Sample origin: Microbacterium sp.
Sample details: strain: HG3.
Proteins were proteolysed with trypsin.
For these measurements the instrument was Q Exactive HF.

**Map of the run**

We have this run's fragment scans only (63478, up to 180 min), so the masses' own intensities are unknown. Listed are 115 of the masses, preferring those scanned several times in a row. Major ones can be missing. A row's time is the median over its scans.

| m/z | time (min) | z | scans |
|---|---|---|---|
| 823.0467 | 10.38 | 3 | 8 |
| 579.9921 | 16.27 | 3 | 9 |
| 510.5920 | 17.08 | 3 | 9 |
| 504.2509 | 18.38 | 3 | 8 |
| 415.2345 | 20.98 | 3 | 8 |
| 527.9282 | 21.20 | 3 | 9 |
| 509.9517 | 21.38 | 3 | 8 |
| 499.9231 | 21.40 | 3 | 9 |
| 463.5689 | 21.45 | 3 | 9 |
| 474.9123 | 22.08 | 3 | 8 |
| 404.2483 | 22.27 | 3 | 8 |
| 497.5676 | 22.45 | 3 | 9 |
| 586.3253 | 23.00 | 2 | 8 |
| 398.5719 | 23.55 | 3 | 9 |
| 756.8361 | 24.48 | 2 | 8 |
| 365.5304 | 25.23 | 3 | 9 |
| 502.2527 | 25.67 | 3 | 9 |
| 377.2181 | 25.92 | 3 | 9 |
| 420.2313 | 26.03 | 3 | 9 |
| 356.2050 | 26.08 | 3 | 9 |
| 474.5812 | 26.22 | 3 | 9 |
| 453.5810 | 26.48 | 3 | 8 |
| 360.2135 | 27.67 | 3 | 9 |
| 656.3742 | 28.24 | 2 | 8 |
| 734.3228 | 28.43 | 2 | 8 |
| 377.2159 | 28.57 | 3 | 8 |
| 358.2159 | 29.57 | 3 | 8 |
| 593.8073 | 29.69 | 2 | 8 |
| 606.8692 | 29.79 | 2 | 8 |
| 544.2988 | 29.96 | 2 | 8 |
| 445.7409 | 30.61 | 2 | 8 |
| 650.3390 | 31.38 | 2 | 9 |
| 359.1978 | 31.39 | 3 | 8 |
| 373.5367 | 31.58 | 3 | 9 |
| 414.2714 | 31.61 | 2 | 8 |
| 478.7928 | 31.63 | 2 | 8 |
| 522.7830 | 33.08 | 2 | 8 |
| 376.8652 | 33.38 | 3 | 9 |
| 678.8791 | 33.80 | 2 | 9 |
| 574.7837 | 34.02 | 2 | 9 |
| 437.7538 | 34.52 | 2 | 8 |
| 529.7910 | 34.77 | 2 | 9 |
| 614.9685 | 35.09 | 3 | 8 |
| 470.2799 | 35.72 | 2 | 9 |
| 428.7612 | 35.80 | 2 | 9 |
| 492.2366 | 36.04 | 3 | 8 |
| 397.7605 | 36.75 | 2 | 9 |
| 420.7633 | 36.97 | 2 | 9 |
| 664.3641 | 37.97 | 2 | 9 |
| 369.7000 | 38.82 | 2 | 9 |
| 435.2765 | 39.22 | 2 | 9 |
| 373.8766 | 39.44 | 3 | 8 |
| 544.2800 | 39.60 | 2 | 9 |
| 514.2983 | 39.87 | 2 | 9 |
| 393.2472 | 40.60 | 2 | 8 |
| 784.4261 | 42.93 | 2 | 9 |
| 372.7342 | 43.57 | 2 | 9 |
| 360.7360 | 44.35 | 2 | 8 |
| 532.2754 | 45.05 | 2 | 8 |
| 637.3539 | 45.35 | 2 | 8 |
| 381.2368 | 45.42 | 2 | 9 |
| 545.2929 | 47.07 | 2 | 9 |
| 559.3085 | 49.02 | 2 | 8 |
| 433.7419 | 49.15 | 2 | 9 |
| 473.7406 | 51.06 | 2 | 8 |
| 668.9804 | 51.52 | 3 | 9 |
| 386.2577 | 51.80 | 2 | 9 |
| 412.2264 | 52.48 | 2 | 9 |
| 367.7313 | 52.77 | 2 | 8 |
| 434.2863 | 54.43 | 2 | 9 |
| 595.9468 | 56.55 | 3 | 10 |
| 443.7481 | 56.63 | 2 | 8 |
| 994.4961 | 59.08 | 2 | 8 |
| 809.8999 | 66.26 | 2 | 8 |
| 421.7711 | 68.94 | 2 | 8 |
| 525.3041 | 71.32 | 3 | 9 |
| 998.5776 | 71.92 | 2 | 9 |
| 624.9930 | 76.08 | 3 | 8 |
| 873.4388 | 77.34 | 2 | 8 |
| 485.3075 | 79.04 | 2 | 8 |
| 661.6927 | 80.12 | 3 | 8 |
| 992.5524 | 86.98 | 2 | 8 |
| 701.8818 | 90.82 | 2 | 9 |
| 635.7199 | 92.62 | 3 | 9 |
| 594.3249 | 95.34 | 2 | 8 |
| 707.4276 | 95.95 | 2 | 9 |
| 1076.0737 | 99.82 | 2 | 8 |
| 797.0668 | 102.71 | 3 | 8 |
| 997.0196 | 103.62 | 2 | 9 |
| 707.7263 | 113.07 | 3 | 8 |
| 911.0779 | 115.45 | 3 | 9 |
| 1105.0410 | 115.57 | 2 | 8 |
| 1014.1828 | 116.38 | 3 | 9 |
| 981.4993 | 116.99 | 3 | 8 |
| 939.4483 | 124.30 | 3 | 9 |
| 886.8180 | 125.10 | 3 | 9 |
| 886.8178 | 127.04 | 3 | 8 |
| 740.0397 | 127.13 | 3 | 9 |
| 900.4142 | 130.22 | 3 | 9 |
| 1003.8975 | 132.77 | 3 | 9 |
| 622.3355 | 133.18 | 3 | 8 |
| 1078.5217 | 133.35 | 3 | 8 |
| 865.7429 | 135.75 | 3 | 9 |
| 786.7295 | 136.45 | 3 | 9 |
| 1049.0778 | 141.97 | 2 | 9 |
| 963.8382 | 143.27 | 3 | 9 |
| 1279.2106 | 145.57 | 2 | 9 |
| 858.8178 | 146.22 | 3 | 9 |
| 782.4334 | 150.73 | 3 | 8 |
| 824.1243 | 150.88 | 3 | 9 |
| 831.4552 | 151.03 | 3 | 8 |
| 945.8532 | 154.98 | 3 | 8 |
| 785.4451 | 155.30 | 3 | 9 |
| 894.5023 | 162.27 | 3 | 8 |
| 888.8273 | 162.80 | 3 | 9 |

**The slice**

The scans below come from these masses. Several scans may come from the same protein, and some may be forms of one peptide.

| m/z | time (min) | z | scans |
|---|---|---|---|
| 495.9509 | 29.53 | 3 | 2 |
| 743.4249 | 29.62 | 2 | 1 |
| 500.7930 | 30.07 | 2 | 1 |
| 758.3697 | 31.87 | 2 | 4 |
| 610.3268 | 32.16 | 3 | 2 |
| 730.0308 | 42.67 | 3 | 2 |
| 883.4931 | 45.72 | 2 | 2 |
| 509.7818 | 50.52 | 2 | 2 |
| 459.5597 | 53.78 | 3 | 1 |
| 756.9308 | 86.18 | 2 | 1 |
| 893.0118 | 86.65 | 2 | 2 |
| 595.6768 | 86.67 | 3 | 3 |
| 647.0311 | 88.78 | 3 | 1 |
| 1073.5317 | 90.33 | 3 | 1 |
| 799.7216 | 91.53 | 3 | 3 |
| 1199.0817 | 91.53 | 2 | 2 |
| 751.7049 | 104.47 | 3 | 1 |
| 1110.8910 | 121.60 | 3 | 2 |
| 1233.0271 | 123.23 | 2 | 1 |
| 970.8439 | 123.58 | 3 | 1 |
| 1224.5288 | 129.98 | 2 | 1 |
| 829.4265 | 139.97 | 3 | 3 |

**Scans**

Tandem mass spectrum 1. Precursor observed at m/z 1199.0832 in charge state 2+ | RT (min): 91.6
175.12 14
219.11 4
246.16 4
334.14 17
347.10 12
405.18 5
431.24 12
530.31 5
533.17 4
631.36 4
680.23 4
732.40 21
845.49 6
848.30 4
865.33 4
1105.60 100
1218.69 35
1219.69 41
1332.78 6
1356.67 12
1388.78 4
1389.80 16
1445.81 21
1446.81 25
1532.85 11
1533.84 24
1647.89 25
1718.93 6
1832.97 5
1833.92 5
Fragment matches: {"175.12": "y1 +R", "246.16": "y2 +A", "431.24": "y4 +NA", "530.31": "y5 +V", "631.36": "y6 +T", "732.40": "y7 +T", "845.49": "y8 +I", "1105.60": "y10 +PY", "1218.69": "y11 +L", "1388.78": "y13 +GI", "1445.81": "y14 +G", "1532.85": "y15 +S", "1832.97": "y18 +DAN", "219.11": "b2 +FA", "334.14": "b3 +D", "405.18": "b4 +A", "680.23": "b6 +C(cam)D", "865.33": "b8 +AN", "848.30": "b8-NH3", "347.10": "internal-DAC(cam)", "1219.69": "y11+i", "1446.81": "y14+i"}
Ranked matches:
* FADAC(cam)DANSGGILPYITTVNAAR (confident, 99%)

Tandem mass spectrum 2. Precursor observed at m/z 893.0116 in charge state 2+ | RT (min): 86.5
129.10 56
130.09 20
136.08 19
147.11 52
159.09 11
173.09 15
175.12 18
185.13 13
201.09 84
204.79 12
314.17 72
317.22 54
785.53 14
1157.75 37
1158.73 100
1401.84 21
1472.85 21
Fragment matches: {"147.11": "y1 +K", "317.22": "y3 +GL", "201.09": "b2 +AE", "314.17": "b3 +L", "129.10": "y1-H2O", "130.09": "y1-NH3", "173.09": "a2", "185.13": "internal-LA"}
Ranked matches:
* AELANEPFKLELIGLK (fairly confident, 90%)

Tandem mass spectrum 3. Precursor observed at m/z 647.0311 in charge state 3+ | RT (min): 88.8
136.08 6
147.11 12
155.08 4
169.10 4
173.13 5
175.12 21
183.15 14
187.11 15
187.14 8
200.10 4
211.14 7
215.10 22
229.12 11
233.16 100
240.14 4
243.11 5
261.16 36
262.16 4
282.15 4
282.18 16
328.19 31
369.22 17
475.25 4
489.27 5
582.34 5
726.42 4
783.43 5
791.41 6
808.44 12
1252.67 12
Fragment matches: {"175.12": "y1 +R", "369.22": "y3 +PP", "582.34": "y5 +GR", "808.44": "y7 +PE", "1252.67": "y11", "783.43": "y14²⁺ +DVV", "261.16": "b2 +FI", "489.27": "b4 +LD", "791.41": "y7-NH3", "233.16": "a2", "183.15": "internal-PL-CO", "187.11": "internal-DV-CO", "211.14": "internal-PL", "215.10": "internal-DV", "229.12": "internal-LD", "282.18": "internal-PLA", "328.19": "internal-LDV", "136.08": "imm(Y)"}
Ranked matches:
* FILDVVPLAYPEGRPPR (confident, 99%)

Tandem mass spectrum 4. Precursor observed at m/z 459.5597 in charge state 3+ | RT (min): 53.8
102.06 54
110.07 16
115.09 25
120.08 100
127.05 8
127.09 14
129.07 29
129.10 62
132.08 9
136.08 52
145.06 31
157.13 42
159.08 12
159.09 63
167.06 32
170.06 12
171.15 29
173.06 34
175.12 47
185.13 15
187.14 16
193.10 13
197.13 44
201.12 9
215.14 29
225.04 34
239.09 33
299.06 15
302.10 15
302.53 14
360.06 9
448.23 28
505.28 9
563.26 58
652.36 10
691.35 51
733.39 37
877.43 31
Fragment matches: {"175.12": "y1 +R", "448.23": "y3 +LC(cam)", "563.26": "y4 +D", "691.35": "y5 +K", "877.43": "y6 +W", "173.06": "b2 +DG", "302.10": "b3 +E", "145.06": "a2", "102.06": "imm(E)", "159.09": "imm(W)"}
Ranked matches:
* DGEVVWKDLC(cam)R (confident, 99%)

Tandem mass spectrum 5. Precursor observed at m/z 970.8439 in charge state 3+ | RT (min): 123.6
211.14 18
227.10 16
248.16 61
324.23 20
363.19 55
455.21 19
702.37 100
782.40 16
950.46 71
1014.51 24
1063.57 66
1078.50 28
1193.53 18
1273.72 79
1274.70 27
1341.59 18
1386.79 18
Fragment matches: {"248.16": "y2 +TK", "363.19": "y3 +D", "702.37": "y6 +PEI", "950.46": "y8 +TM(ox)", "1078.50": "y10 +GA", "1193.53": "y11 +D", "782.40": "b6", "1063.57": "b9 +PAI", "1273.72": "b11 +PL", "1386.79": "b12 +I", "1014.51": "y10-CH4SO", "211.14": "internal-IP", "227.10": "internal-PE", "324.23": "internal-IPL", "455.21": "internal-PEID"}
Ranked matches:
* LTIWMHPAIPLILAFDGATM(ox)PEIDTK (fairly confident, 90%)

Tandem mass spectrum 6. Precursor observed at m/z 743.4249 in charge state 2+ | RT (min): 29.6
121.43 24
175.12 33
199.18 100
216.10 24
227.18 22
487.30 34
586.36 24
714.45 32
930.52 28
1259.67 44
Fragment matches: {"175.12": "y1 +R", "487.30": "y4 +AQL", "586.36": "y5 +V", "714.45": "y6 +K", "930.52": "y8 +TD", "1259.67": "y11 +TNN", "227.18": "b2 +LL", "199.18": "a2", "216.10": "internal-TN"}
Ranked matches:
* LLTNNTDKVAQLR (confident, 99%)

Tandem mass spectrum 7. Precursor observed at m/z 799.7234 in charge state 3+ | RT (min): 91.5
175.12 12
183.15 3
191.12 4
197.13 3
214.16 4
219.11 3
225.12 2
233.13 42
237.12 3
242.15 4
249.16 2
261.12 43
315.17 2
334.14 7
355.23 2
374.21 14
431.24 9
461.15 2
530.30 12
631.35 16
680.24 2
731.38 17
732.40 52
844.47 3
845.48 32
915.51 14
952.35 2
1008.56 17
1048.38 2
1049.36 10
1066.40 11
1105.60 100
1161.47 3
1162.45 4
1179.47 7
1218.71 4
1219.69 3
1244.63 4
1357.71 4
The same neutral mass as scan 1, at another charge and at about the same time. Shared peaks include that scan's y1, y4, y5, y6, y7, y8, y10 and y11.
Fragment matches: {"175.12": "y1 +R", "431.24": "y4 +NAA", "530.30": "y5 +V", "631.35": "y6 +T", "732.40": "y7 +T", "845.48": "y8 +I", "1008.56": "y9 +Y", "1105.60": "y10 +P", "1218.71": "y11 +L", "219.11": "b2 +FA", "334.14": "b3 +D", "680.24": "b6 +AC(cam)D", "952.35": "b9 +ANS", "1066.40": "b11 +GG", "1179.47": "b12 +I", "1048.38": "b11-H2O", "1049.36": "b11-NH3", "1161.47": "b12-H2O", "1162.45": "b12-NH3", "191.12": "a2", "233.13": "internal-PY-CO", "261.12": "internal-PY", "315.17": "internal-TVN", "374.21": "internal-LPY", "461.15": "internal-C(cam)DAN"}
Ranked matches:
* FADAC(cam)DANSGGILPYITTVNAAR (confident, 99%)

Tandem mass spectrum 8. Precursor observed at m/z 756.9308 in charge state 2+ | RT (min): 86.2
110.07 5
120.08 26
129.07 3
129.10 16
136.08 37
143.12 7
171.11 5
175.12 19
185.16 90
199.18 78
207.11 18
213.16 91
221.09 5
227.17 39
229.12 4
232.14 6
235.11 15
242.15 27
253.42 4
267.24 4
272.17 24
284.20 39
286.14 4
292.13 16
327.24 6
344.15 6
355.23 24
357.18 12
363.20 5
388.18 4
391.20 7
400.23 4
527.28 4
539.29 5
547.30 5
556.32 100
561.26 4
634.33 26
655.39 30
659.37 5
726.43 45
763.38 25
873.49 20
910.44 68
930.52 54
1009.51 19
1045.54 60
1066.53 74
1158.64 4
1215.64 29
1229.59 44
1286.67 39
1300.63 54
Fragment matches: {"175.12": "y1 +R", "232.14": "y2 +G", "556.32": "y5 +PVQ", "655.39": "y6 +V", "726.43": "y7 +A", "873.49": "y8 +F", "930.52": "y9 +G", "1045.54": "y10 +D", "1158.64": "y11 +L", "1215.64": "y12 +G", "1286.67": "y13 +A", "227.17": "b2 +LI", "355.23": "b4 +AG", "539.29": "y5-NH3", "199.18": "a2", "327.24": "a4", "129.07": "internal-AG", "143.12": "internal-GL-CO", "171.11": "internal-GL", "229.12": "internal-LD", "242.15": "internal-IAG", "286.14": "internal-GLD", "357.18": "internal-AGLD", "120.08": "imm(F)"}
Ranked matches:
* LIAGLDGFAVPVQGR (confident, 99%)
Probable second peptide in the scan: IVAYGVFESFQPR, charge 2, m/z 756.90; its peaks: b2 213.16, y2 272.17, b3 284.20, y3 400.23, y4 547.30, y5 634.33, y6 763.38, y7 910.44, y8 1009.51, y9 1066.53, y10 1229.59, y11 1300.63

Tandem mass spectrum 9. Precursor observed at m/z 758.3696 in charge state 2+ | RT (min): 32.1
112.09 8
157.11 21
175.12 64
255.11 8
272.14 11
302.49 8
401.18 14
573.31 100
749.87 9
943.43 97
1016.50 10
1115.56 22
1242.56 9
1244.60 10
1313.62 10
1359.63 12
Fragment matches: {"175.12": "y1 +R", "573.31": "y5", "1016.50": "y9", "1115.56": "y10 +V", "1244.60": "y11 +E", "1359.63": "y12 +D", "272.14": "b2 +RD", "401.18": "b3 +E", "943.43": "b8", "1242.56": "b11 +ANN", "157.11": "y1-H2O", "255.11": "b2-NH3", "112.09": "imm(R-NH3)"}
Ranked matches:
* RDEVAWADANNVR (confident, 99%)

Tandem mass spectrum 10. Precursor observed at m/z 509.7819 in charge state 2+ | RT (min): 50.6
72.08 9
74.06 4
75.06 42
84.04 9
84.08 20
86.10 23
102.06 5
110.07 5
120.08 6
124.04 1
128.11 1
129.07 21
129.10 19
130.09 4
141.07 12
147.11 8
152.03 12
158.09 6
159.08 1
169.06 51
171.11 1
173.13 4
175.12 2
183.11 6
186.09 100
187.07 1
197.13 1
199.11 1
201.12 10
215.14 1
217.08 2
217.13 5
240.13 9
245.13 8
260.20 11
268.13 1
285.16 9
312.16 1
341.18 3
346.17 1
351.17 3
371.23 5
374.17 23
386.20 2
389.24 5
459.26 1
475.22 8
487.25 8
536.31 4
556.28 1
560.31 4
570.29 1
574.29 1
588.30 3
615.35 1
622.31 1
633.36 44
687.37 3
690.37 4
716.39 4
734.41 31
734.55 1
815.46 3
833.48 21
Fragment matches: {"147.11": "y1 +K", "260.20": "y2 +L", "389.24": "y3 +E", "536.31": "y4 +F", "633.36": "y5 +P", "734.41": "y6 +T", "833.48": "y7 +V", "186.09": "b2 +GQ", "285.16": "b3 +V", "386.20": "b4 +T", "129.10": "y1-H2O", "130.09": "y1-NH3", "371.23": "y3-H2O", "615.35": "y5-H2O", "716.39": "y6-H2O", "815.46": "y7-H2O", "169.06": "b2-NH3", "268.13": "b3-NH3", "158.09": "a2", "171.11": "internal-TP-CO", "173.13": "internal-VT-CO", "183.11": "internal-VT-H2O", "199.11": "internal-TP", "201.12": "internal-VT", "217.13": "internal-PF-CO", "245.13": "internal-PF", "346.17": "internal-TPF", "374.17": "internal-PFE", "475.22": "internal-TPFE", "487.25": "internal-PFEL", "72.08": "imm(V)", "74.06": "imm(T)", "84.04": "imm(E-H2O)", "84.08": "imm(K-NH3)", "86.10": "imm(L/I)", "102.06": "imm(E)", "120.08": "imm(F)"}
Ranked matches:
* GQVTPFELK (confident, 99%)

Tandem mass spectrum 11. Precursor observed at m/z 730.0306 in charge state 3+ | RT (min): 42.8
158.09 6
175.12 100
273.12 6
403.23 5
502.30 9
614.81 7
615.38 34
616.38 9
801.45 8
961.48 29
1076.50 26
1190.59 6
Fragment matches: {"175.12": "y1 +R", "403.23": "y3 +ID", "502.30": "y4 +V", "615.38": "y5 +L", "801.45": "y7 +AD", "961.48": "y8 +C(cam)", "1076.50": "y9 +D", "158.09": "y1-NH3", "273.12": "y2-NH3"}
Ranked matches:
* SRRPESTNAIDC(cam)ADLVIDR (fairly confident, 90%)

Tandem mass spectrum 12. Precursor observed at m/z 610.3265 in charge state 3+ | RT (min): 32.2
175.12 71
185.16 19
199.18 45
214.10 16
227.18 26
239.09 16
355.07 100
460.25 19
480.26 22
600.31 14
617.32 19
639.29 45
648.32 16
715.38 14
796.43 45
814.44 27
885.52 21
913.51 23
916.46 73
Fragment matches: {"175.12": "y1 +R", "480.26": "y4 +GTF", "617.32": "y5 +H", "916.46": "y8 +PTT", "814.44": "b8", "913.51": "b9 +V", "796.43": "b8-H2O", "885.52": "a9"}
Ranked matches:
* VSLRADATVPTTHGTFR (fairly confident, 90%)

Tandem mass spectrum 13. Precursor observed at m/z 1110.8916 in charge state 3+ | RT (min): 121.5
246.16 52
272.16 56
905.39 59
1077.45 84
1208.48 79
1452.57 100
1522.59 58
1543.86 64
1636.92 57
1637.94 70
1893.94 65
Fragment matches: {"246.16": "y2 +AR", "905.39": "y8", "1077.45": "y10 +GD", "1208.48": "y11 +M", "1522.59": "y14 +ANE", "272.16": "b3 +ITG", "1636.92": "b15", "1637.94": "b15+i"}
Ranked matches:
* ITGIAQRLDDLEVLVGLANEMGDEDSAQEAR picked at isotope +2 (tentative, 55%)

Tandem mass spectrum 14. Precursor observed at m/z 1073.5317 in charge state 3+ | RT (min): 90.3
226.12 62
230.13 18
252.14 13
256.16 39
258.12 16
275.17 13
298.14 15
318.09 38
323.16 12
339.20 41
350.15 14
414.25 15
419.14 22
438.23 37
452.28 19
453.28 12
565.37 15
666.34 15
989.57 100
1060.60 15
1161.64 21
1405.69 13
Fragment matches: {"275.17": "y3 +GAK", "438.23": "y4 +Y", "666.34": "y6 +EV", "989.57": "y9 +PIL", "1060.60": "y10 +A", "318.09": "b3 +SDD", "419.14": "b4 +T", "298.14": "internal-PEA"}
Ranked matches:
* SDDTPEAIGHRLDIYENETAPILEVYGAK picked at isotope +2 (fairly confident, 85%)

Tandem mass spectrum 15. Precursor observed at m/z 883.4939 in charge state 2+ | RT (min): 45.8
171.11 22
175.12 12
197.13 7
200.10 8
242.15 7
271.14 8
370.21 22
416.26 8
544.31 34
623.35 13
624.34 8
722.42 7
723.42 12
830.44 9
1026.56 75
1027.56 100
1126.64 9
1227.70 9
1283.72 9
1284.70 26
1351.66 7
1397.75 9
Fragment matches: {"544.31": "y6", "830.44": "y10", "1026.56": "y12 +PV", "171.11": "b2 +VA", "242.15": "b3 +A", "370.21": "b4 +Q", "623.35": "b7-H2O", "624.34": "b7-NH3", "722.42": "b8-H2O", "197.13": "internal-VP", "200.10": "internal-AQ", "271.14": "internal-AAQ"}
Ranked matches:
* VAAQLGTVPVGGATPSAAAK (fairly confident, 90%)

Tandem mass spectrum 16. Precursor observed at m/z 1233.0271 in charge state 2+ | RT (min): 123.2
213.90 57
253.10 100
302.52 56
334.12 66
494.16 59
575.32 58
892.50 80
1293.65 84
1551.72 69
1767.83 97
Fragment matches: {"575.32": "y5", "892.50": "y8 +AFV", "334.12": "b2 +WM(ox)", "494.16": "b3 +C(cam)"}
Ranked matches:
* WM(ox)C(cam)GFDTEEADVDAFVAELSR picked at isotope +1 (tentative, 50%)
* W(ox)MC(cam)GFDTEEADVDAFVAELSR picked at isotope +1 (doubtful, 5%)
The doubt is over which residue is modified.

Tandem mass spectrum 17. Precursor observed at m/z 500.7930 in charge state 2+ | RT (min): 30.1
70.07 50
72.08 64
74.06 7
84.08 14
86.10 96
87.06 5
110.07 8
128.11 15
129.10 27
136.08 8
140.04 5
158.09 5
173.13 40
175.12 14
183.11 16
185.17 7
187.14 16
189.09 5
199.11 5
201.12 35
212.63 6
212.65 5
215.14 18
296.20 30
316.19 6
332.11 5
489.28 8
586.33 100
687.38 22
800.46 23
Fragment matches: {"175.12": "y1 +R", "489.28": "y5", "586.33": "y6 +P", "687.38": "y7 +T", "800.46": "y8 +L", "201.12": "b2 +VT", "158.09": "y1-NH3", "183.11": "b2-H2O", "296.20": "b3-H2O", "173.13": "a2", "187.14": "internal-TL-CO", "199.11": "internal-TP", "215.14": "internal-TL", "316.19": "internal-TLT", "70.07": "imm(P)", "72.08": "imm(V)", "74.06": "imm(T)", "86.10": "imm(L/I)"}
Ranked matches:
* VTLTPGAVSR (confident, 99%)

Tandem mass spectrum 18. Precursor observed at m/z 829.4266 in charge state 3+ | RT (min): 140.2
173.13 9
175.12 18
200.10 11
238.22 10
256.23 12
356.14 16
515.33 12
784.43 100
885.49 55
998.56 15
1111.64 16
Fragment matches: {"175.12": "y1 +R", "515.33": "y5", "784.43": "y8 +PGD", "885.49": "y9 +T", "998.56": "y10 +L", "1111.64": "y11 +L", "200.10": "internal-AQ", "356.14": "internal-EPE"}
Ranked matches:
* MSEPEEIFAAAQALLTPGDLAGVR (fairly confident, 90%)

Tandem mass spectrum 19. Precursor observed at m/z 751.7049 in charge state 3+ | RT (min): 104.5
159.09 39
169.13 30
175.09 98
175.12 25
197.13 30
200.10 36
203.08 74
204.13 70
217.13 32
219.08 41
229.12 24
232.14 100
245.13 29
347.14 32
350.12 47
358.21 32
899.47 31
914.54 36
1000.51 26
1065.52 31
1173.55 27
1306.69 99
Fragment matches: {"204.13": "y2 +GK", "1065.52": "y9", "1306.69": "y11 +LQ", "219.08": "b2 +M(ox)A", "350.12": "b3 +M"}
Ranked matches:
* M(ox)AMAQLDAVLQDLRDYAQGK (tentative, 55%)
* MAM(ox)AQLDAVLQDLRDYAQGK (doubtful, 35%)
The doubt is over which residue is modified.

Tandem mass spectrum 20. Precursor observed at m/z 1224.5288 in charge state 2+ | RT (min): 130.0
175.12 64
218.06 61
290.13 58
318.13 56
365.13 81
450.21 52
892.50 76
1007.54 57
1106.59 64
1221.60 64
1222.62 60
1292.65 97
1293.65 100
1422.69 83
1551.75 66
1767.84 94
Fragment matches: {"175.12": "y1 +R", "892.50": "y8", "1106.59": "y10 +VD", "1221.60": "y11 +D", "1292.65": "y12 +A", "318.13": "b2 +WM", "290.13": "a2", "218.06": "internal-C(cam)G", "365.13": "internal-C(cam)GF", "1293.65": "y12+i"}
Ranked matches:
* WMC(cam)GFDTEEADVDAFVAELSR (fairly confident, 90%)

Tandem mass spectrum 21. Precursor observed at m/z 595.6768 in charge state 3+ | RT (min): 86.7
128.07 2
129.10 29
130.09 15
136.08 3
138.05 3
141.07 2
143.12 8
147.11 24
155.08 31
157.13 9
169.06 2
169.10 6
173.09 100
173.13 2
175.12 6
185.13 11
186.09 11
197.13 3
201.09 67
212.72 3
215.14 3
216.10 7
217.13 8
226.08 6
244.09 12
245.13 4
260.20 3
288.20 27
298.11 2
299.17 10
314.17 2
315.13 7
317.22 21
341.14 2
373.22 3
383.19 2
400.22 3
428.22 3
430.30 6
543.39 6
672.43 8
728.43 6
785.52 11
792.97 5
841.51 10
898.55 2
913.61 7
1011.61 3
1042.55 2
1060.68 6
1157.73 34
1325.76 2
Same neutral mass as scan 2, in a different charge state and at about the same time. Shared peaks include scan 2's b2, b3, y1 and y3.
Fragment matches: {"147.11": "y1 +K", "260.20": "y2 +L", "317.22": "y3 +G", "430.30": "y4 +I", "543.39": "y5 +L", "672.43": "y6 +E", "785.52": "y7 +L", "913.61": "y8 +K", "1060.68": "y9 +F", "1157.73": "y10 +P", "792.97": "y14²⁺", "201.09": "b2 +AE", "314.17": "b3 +L", "129.10": "y1-H2O", "130.09": "y1-NH3", "173.09": "a2", "157.13": "internal-LA-CO", "185.13": "internal-LA", "186.09": "internal-AN", "216.10": "internal-NE-CO", "217.13": "internal-PF-CO", "226.08": "internal-NE-H2O", "244.09": "internal-NE", "245.13": "internal-PF", "299.17": "internal-LAN", "315.13": "internal-ANE", "373.22": "internal-PFK", "428.22": "internal-ELAN"}
Ranked matches:
* AELANEPFKLELIGLK (confident, 99%)

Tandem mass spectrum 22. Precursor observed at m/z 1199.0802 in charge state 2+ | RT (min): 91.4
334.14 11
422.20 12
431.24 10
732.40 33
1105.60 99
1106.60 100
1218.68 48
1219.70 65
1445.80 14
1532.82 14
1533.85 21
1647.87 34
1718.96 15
The same neutral mass as scan 7, at another charge and at about the same time. The peaks in common include that scan's b3, y4, y7, y10 and y11.
Fragment matches: {"431.24": "y4", "732.40": "y7 +TTV", "1105.60": "y10 +PYI", "1218.68": "y11 +L", "1445.80": "y14 +GGI", "1532.82": "y15 +S", "334.14": "b3 +FAD", "1106.60": "y10+i"}
Ranked matches:
* FADAC(cam)DANSGGILPYITTVNAAR (fairly confident, 90%)

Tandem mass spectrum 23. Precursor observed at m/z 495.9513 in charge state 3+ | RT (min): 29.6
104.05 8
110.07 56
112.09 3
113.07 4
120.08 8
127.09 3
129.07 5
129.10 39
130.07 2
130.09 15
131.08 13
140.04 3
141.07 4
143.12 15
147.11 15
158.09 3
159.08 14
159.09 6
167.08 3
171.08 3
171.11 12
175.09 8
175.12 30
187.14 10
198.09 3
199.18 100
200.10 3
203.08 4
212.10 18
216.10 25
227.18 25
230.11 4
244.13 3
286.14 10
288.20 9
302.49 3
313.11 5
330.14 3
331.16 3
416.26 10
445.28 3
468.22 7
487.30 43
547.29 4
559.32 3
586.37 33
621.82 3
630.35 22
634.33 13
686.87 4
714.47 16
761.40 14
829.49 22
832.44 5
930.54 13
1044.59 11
The same neutral mass as scan 6, in a different charge state and at about the same time. The peaks in common include scan 6's b2, y1, y4, y5, y6 and y8.
Fragment matches: {"175.12": "y1 +R", "288.20": "y2 +L", "416.26": "y3 +Q", "487.30": "y4 +A", "586.37": "y5 +V", "714.47": "y6 +K", "829.49": "y7 +D", "930.54": "y8 +T", "1044.59": "y9 +N", "686.87": "y12²⁺ +LTN", "227.18": "b2 +LL", "158.09": "y1-NH3", "621.82": "y11-NH3²⁺", "199.18": "a2", "143.12": "internal-VA-CO", "171.11": "internal-VA", "198.09": "internal-TN-H2O", "200.10": "internal-AQ", "216.10": "internal-TN", "244.13": "internal-DK", "330.14": "internal-TNN", "112.09": "imm(R-NH3)"}
Ranked matches:
* LLTNNTDKVAQLR (confident, 99%)

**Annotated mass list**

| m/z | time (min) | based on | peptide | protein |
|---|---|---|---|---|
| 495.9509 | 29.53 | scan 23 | LLTNNTDKVAQLR | Bifunctional 3,4-dihydroxy-2-butanone-4-phosphate synthase/GTP cyclohydrolase II (A0ACD4B2Z0) |
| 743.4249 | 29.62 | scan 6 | LLTNNTDKVAQLR | Bifunctional 3,4-dihydroxy-2-butanone-4-phosphate synthase/GTP cyclohydrolase II (A0ACD4B2Z0) |
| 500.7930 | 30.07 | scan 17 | VTLTPGAVSR | - |
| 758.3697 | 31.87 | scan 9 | RDEVAWADANNVR | - |
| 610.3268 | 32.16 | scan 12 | VSLRADATVPTTHGTFR | Bifunctional 3,4-dihydroxy-2-butanone-4-phosphate synthase/GTP cyclohydrolase II (A0ACD4B2Z0) |
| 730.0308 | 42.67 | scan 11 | SRRPESTNAIDC(cam)ADLVIDR | - |
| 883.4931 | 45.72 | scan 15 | VAAQLGTVPVGGATPSAAAK | - |
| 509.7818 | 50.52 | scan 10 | GQVTPFELK | - |
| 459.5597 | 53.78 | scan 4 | DGEVVWKDLC(cam)R | thrS |
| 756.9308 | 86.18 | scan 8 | LIAGLDGFAVPVQGR | - |
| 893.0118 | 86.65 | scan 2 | AELANEPFKLELIGLK | thrS |
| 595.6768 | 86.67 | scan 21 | AELANEPFKLELIGLK | thrS |
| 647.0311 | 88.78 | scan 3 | FILDVVPLAYPEGRPPR | - |
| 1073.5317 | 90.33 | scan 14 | SDDTPEAIGHRLDIYENETAPILEVYGAK picked at isotope +2 | - |
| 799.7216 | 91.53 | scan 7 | FADAC(cam)DANSGGILPYITTVNAAR | - |
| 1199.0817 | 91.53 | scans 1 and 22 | FADAC(cam)DANSGGILPYITTVNAAR | - |
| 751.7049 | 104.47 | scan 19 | M(ox)AMAQLDAVLQDLRDYAQGK (site uncertain) | - |
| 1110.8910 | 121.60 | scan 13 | ITGIAQRLDDLEVLVGLANEMGDEDSAQEAR picked at isotope +2 (uncertain) | - |
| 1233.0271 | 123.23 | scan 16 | WM(ox)C(cam)GFDTEEADVDAFVAELSR picked at isotope +1 (uncertain) | - |
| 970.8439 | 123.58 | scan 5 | LTIWMHPAIPLILAFDGATM(ox)PEIDTK | - |
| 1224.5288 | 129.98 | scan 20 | WMC(cam)GFDTEEADVDAFVAELSR | - |
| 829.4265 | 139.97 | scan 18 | MSEPEEIFAAAQALLTPGDLAGVR | coaBC |

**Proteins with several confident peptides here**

- Scans 2, 4 and 21: 2 peptides of Threonine--tRNA ligase (thrS, A0AAD3X8C7, Microbacterium maritypicum). These scans cover residues 130-145 and 172-182 of its 662 residues.
- Scans 6, 12 and 23: 2 peptides of Bifunctional 3,4-dihydroxy-2-butanone-4-phosphate synthase/GTP cyclohydrolase II (NMQ05_12355, A0ACD4B2Z0, Microbacterium maritypicum). These scans cover residues 217-233 and 359-371 of its 422 residues.